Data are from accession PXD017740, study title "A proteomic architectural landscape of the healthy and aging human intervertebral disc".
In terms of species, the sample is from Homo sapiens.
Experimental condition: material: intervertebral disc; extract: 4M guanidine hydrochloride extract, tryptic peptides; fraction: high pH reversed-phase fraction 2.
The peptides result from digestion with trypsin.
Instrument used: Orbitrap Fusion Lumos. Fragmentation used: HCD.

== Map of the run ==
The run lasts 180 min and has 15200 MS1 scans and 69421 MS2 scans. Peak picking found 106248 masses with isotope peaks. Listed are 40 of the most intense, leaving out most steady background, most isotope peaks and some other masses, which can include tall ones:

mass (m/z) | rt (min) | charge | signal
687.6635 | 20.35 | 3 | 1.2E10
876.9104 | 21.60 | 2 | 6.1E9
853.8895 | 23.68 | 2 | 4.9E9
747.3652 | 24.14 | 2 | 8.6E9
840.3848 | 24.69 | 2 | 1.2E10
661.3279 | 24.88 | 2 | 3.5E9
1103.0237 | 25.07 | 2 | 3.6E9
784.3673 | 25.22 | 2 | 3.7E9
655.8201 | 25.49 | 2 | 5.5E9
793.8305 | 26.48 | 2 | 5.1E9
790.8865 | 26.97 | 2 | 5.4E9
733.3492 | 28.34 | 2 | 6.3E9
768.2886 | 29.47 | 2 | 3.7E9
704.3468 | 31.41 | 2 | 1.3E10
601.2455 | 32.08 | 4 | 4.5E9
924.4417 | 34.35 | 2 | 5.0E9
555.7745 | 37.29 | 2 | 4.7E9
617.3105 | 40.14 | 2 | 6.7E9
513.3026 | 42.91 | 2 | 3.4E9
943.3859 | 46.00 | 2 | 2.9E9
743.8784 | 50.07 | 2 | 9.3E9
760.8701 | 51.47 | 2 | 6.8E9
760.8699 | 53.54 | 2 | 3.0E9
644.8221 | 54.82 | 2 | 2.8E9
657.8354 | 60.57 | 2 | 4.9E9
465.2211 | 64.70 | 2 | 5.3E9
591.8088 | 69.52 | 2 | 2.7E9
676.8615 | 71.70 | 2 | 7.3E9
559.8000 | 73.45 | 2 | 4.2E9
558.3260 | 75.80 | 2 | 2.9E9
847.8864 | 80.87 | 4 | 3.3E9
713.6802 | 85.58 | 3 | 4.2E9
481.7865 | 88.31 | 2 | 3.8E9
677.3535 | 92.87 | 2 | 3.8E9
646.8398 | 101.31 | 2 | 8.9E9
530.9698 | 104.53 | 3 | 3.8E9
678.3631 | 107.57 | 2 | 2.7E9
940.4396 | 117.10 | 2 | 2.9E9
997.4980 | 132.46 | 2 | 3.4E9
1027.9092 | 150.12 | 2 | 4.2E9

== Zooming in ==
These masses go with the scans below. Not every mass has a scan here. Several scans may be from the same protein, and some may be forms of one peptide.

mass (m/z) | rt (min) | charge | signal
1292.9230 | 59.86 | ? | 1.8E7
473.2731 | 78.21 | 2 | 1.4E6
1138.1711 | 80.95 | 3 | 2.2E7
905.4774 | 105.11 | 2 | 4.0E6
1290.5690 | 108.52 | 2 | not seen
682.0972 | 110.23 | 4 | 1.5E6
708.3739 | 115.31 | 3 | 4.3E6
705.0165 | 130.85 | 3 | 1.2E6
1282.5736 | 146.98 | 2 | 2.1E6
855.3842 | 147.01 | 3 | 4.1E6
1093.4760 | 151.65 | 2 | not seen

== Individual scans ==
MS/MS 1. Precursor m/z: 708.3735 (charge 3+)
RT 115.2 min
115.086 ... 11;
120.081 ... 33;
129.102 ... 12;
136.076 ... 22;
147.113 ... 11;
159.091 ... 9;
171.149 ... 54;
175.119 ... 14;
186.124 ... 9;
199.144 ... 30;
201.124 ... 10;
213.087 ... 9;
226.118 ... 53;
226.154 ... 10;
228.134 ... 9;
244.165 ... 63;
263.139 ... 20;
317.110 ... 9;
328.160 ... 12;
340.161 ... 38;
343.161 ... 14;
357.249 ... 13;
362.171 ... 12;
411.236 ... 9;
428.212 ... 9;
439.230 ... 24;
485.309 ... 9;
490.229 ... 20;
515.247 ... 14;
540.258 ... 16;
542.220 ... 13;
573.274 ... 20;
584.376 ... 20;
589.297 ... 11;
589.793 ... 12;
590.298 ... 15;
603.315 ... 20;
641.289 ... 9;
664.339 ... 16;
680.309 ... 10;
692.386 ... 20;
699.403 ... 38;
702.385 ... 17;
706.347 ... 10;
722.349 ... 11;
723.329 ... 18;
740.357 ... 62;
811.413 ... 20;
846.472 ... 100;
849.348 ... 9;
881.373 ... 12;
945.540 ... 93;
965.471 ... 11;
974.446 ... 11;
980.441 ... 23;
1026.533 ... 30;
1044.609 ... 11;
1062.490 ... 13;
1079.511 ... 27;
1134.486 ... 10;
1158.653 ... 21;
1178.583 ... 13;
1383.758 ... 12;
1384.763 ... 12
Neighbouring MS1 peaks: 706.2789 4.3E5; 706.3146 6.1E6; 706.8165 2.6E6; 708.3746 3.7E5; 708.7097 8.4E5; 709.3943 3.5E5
Suggested sequence: VVNN(+0.98)SPQPQNVVFDVQIPK
Certainty: 0.60
Alternative assignments: VVN(+0.98)NSPQPQNVVFDVQIPK - 0.35
Labelled peaks (top candidate):
imm(F) 120.081
y1-18 129.102
y1 147.113
a2 171.149
b2 199.144
int(PQ) 226.118
y2-18 226.154
int(VQ) 228.134
y2 244.165
int(NN(+0.98)S) 317.110
int(PQN) 340.161
int(DVQ) 343.161
y3 357.249
int(VFD) 362.171
b4 428.212
int(PQNV) 439.230
y4 485.309
int(FDVQ) 490.229
b5 515.247
y5 584.376
int(PQPQNV) 664.339
y12^2+ 692.386
y6 699.403
b7-18 722.349
b7-17 723.329
b7 740.357
y7 846.472
y8 945.540
b9 965.471
y9 1044.609
b10-17 1062.490
b10 1079.511
y10 1158.653
b11 1178.583
y12 1383.758
y12 M+1 1384.763

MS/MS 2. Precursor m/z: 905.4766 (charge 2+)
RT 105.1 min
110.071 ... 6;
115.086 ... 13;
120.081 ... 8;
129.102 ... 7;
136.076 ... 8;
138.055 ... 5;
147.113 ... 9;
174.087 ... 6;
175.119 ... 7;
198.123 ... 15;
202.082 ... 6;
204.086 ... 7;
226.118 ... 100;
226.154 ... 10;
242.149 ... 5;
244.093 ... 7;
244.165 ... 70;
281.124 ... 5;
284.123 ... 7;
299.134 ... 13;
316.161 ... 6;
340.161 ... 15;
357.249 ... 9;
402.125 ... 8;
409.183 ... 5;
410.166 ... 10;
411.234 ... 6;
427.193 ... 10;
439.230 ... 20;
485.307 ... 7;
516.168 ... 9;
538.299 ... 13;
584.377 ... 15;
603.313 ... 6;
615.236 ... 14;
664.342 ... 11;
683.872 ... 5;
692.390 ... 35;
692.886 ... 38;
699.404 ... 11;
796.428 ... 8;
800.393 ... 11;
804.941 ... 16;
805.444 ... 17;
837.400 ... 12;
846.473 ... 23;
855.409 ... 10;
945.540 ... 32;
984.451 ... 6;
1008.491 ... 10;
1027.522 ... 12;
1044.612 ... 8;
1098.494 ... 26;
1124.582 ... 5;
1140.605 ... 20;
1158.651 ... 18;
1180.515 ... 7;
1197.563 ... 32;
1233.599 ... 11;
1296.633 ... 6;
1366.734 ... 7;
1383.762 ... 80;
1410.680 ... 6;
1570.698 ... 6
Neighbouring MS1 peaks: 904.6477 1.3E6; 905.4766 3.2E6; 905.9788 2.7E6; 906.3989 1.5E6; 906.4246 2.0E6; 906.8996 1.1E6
Suggested sequence: NSPQPQNVVFDVQIPK
Certainty: 0.99
Alternative assignments: none found
Labelled peaks:
imm(F) 120.081
y1-18 129.102
y1 147.113
a2 174.087
int(PQ-28) 198.123
b2 202.082
int(PQ) 226.118
y2-18 226.154
int(QI) 242.149
y2 244.165
b3-18 281.124
b3 299.134
int(PQN) 340.161
y3 357.249
b4-18 409.183
b4-17 410.166
b4 427.193
int(PQNV) 439.230
y4 485.307
int(PQNVV) 538.299
y5 584.377
int(PQPQNV) 664.342
y12-17^2+ 683.872
y12^2+ 692.390
y12^2+ M+1 692.886
y6 699.404
y14-17^2+ 796.428
y14^2+ 804.941
y14^2+ M+1 805.444
y7 846.473
y8 945.540
y9 1044.612
y10 1158.651
y12-17 1366.734
y12 1383.762

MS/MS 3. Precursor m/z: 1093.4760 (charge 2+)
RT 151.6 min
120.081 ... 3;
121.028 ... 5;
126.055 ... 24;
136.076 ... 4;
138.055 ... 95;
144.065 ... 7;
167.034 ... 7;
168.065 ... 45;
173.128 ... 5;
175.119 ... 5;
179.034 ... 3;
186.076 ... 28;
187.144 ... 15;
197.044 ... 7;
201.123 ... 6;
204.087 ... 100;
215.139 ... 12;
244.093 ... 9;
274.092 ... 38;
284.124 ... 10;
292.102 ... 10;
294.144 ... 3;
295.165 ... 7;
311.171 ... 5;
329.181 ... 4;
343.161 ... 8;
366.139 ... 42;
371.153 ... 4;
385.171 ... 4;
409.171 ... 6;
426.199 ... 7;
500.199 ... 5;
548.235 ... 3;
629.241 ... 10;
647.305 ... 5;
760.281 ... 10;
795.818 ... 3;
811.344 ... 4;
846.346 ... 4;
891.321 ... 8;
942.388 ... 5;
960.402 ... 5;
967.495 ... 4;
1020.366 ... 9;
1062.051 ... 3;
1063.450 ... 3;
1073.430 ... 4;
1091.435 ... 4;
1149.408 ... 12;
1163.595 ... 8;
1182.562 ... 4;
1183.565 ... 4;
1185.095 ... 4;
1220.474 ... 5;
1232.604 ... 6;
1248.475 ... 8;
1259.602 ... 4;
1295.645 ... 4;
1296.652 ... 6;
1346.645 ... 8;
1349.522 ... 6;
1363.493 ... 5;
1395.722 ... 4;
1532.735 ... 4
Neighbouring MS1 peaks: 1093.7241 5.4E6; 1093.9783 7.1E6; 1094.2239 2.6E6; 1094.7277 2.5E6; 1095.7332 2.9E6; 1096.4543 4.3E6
Suggested sequence: SLPGESEEMMEEVDQVTLY
Certainty: 0.90
Alternative assignments: none found
Labelled peaks:
imm(Y) 136.076
a2 173.128
b2 201.123
y2 295.165
b8-18 811.344
b9-18 942.388
b9 960.402
b10-18 1073.430
b10 1091.435
b11 1220.474
b12 1349.522

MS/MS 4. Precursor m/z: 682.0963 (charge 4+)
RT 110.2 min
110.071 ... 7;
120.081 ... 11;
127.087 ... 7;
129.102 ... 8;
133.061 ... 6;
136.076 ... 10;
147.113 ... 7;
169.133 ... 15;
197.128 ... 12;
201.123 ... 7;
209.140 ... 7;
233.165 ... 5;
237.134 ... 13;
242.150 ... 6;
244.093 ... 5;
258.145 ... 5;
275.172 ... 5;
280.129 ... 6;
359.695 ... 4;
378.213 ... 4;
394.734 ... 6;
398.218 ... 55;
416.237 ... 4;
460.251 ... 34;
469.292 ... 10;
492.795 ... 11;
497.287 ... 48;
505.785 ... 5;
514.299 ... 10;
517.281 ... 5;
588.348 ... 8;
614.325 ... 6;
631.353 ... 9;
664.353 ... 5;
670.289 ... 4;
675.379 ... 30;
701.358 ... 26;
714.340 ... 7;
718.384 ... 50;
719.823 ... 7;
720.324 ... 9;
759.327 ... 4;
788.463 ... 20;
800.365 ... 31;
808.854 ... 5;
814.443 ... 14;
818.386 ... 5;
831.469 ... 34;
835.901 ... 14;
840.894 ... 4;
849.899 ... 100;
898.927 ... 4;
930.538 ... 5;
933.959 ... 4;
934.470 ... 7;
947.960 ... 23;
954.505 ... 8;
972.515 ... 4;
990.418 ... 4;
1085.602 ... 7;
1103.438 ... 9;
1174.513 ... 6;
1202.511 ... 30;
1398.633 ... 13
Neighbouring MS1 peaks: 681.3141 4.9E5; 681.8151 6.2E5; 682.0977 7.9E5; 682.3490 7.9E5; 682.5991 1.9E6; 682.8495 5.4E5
Suggested sequence: FLHVPDTFEGHFDGVPVISK(+43.01)GQQK
Certainty: 0.90
Alternative assignments: none found
Labelled peaks:
imm(H) 110.071
imm(F) 120.081
y1-18 129.102
y1 147.113
int(VP-28) 169.133
int(VP) 197.128
int(IS) 201.123
int(HV-28) 209.140
a2 233.165
int(HV) 237.134
y2-17 258.145
y2 275.172
y6^2+ 359.695
b3 398.218
y7^2+ 416.237
y4 460.251
a4 469.292
b4 497.287
y9-17^2+ 505.785
y9^2+ 514.299
y5-17 614.325
y5 631.353
y6-17 701.358
b12^2+ 714.340
y6 718.384
b14^2+ 800.365
y7-17 814.443
y7 831.469
b15-18^2+ 840.894
b15^2+ 849.899
y8 930.538
b17^2+ 947.960

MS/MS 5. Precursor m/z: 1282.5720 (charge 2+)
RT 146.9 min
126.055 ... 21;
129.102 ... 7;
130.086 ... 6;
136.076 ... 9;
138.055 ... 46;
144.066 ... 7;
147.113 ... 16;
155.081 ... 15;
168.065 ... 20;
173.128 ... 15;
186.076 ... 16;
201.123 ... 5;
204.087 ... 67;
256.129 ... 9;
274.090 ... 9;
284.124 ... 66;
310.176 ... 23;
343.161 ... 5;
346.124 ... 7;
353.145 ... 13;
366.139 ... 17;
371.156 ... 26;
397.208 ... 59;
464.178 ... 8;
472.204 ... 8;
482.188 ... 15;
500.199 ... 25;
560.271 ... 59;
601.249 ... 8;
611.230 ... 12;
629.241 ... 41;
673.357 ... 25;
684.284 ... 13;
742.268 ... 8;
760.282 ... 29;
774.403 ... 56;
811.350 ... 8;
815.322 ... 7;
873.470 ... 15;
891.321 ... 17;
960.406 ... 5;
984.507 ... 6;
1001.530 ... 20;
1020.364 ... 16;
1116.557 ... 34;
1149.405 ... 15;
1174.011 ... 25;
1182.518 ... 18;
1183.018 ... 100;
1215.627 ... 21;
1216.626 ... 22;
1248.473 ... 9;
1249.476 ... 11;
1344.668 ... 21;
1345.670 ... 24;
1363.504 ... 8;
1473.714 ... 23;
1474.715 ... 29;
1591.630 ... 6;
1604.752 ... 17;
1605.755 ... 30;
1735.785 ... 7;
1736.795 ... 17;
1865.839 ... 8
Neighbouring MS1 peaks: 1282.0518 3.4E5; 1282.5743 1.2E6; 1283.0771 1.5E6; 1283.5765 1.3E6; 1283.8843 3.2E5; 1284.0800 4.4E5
Relative to scan 3, this peptide measures about 378.19 Da heavier. Recurring here: that scan's b2 and b9. Shifted by that mass: that scan's y2 to 673.357 (y5 here).
Suggested sequence: SLPGESEEMMEEVDQVTLYSYK
Certainty: 0.99
Alternative assignments: none found
Labelled peaks:
y1-18 129.102
y1-17 130.086
imm(Y) 136.076
y1 147.113
a2 173.128
b2 201.123
int(PGE) 284.124
y2 310.176
int(VDQ) 343.161
int(ESE) 346.124
int(PGES) 371.156
y3 397.208
int(EVDQ) 472.204
int(PGESE) 500.199
y4 560.271
int(PGESEE) 629.241
y5 673.357
y6 774.403
b8-18 811.350
y7 873.470
b9 960.406
y8-17 984.507
y8 1001.530
y9 1116.557
y20-17^2+ 1174.011
y20^2+ 1182.518
y10 1215.627
y10 M+1 1216.626
y11 1344.668
y11 M+1 1345.670
y12 1473.714
y12 M+1 1474.715
y13 1604.752
y13 M+1 1605.755
y14 1735.785

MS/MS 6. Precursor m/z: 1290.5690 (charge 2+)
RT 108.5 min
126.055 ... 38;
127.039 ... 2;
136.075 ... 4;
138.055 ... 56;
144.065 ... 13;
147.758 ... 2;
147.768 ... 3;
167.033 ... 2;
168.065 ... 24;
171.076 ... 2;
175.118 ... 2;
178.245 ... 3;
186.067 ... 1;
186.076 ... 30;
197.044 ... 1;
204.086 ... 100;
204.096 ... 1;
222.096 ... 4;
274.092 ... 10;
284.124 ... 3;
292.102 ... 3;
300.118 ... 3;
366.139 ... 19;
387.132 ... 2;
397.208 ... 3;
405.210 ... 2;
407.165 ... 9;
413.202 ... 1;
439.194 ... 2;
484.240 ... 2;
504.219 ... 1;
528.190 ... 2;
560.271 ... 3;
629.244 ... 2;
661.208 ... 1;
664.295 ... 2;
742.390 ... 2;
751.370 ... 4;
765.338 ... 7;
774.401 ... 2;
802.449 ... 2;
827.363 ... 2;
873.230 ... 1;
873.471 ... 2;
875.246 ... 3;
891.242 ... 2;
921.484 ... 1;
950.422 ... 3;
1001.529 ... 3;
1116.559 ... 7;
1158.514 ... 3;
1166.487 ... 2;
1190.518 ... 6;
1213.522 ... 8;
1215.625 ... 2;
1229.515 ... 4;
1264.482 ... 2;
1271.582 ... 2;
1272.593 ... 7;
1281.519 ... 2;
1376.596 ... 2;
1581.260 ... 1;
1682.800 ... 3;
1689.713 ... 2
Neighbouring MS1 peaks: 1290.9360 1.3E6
Suggested sequence: SLPGESEEM(+15.99)MEEVDQVTLYSYK
Certainty: 0.45
Alternative assignments: SLPGESEEMM(+15.99)EEVDQVTLYSYK - 0.40
Labelled peaks (top candidate):
imm(Y) 136.075
y3 397.208
b5 484.240
y4 560.271
y6 774.401
y7 873.471
y8 1001.529
y9 1116.559
y20-64^2+ 1158.514
y20^2+ 1190.518
y10 1215.625

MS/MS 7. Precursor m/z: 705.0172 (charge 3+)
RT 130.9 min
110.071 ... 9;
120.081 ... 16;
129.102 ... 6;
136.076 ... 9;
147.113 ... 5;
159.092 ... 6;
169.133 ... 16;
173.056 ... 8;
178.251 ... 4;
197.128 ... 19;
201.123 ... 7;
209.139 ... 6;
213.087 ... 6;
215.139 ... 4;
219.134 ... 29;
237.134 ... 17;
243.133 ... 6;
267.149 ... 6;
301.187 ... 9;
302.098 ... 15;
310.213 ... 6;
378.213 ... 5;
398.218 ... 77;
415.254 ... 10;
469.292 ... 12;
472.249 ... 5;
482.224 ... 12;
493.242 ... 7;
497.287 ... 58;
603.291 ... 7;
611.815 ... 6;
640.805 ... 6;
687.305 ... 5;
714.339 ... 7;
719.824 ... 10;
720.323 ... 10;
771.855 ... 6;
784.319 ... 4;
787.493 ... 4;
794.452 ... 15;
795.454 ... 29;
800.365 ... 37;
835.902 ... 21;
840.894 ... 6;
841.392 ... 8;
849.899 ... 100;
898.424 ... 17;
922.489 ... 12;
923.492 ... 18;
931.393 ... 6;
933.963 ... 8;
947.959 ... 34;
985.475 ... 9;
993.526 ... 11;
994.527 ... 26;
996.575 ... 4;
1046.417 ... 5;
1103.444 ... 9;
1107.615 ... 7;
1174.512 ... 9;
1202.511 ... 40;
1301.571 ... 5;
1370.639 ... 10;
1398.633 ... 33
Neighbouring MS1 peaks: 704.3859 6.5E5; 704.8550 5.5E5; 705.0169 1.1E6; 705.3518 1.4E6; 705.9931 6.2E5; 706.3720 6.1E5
Compared with scan 4, the neutral mass is about 612.33 Da lighter. The peaks in common include scan 4's b3, b4, b12^2+, b14^2+, b15^2+ and b17^2+.
Suggested sequence: FLHVPDTFEGHFDGVPVIS
Certainty: 0.99
Alternative assignments: none found
Labelled peaks:
imm(H) 110.071
imm(F) 120.081
int(VP-28) 169.133
int(DG) 173.056
int(VP) 197.128
y2-18 201.123
int(HV-28) 209.139
int(PD) 213.087
y2 219.134
int(HV) 237.134
int(PVI) 310.213
b3 398.218
y4 415.254
a4 469.292
b4 497.287
b11^2+ 640.805
b12^2+ 714.339
b13^2+ 771.855
b14^2+ 800.365
b15-18^2+ 840.894
b15-18^2+ M+1 841.392
b15^2+ 849.899
b16^2+ 898.424
b17^2+ 947.959

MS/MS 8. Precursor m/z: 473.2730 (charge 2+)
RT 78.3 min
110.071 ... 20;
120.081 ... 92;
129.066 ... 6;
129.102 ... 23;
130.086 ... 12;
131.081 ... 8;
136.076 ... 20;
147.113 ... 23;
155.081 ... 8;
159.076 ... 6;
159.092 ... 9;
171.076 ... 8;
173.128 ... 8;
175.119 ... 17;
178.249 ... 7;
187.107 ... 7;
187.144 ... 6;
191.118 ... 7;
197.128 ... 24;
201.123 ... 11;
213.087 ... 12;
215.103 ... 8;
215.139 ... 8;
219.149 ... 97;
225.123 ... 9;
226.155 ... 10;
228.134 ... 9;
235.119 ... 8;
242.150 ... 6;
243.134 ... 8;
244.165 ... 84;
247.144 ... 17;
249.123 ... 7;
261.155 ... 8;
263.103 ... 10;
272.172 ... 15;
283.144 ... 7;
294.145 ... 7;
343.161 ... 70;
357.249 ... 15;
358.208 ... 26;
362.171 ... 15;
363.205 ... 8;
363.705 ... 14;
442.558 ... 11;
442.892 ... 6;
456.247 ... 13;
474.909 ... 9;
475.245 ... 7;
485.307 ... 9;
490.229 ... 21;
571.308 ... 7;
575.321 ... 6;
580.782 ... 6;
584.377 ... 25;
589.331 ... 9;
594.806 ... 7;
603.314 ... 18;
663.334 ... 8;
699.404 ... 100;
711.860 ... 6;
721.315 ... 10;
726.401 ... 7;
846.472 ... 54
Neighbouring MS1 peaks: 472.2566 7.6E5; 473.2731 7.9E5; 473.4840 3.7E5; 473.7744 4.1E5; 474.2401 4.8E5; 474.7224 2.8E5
Compared with scan 2, the neutral mass is about 864.41 Da lighter. Shared peaks include scan 2's y1, y2, y3, y4, y5, y6 and y7.
Suggested sequence: VFDVQIPK
Certainty: 0.99
Alternative assignments: none found
Labelled peaks:
imm(F) 120.081
y1-18 129.102
y1-17 130.086
y1 147.113
int(DV-28) 187.107
int(DV) 215.103
a2 219.149
y2-18 226.155
int(VQ) 228.134
int(QI) 242.150
y2 244.165
b2 247.144
int(FD) 263.103
int(DVQ) 343.161
y3 357.249
b3 362.171
int(DVQI) 456.247
y4 485.307
int(FDVQ) 490.229
y5 584.377
y6 699.404
y7 846.472

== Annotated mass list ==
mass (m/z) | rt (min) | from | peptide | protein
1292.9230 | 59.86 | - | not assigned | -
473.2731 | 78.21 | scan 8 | VFDVQIPK | ITIH2
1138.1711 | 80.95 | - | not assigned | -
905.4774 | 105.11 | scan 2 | NSPQPQNVVFDVQIPK | ITIH2
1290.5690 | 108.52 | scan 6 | SLPGESEEM(+15.99)MEEVDQVTLYSYK (site uncertain) | ITIH2
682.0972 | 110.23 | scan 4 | FLHVPDTFEGHFDGVPVISK(+43.01)GQQK | ITIH2
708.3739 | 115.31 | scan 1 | VVNN(+0.98)SPQPQNVVFDVQIPK (site uncertain) | ITIH2
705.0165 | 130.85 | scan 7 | FLHVPDTFEGHFDGVPVIS | ITIH2
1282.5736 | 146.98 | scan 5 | SLPGESEEMMEEVDQVTLYSYK | ITIH2
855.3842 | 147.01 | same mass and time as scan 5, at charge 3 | SLPGESEEMMEEVDQVTLYSYK | ITIH2
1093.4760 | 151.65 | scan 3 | SLPGESEEMMEEVDQVTLY | ITIH2

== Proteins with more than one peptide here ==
- Scans 1, 2, 3, 4, 5, 6, 7 and 8: 7 peptides of Inter-alpha-trypsin inhibitor heavy chain H2 (ITIH2, P19823). These scans cover residues 55-76, 94-112 and 223-246 of its 946 residues.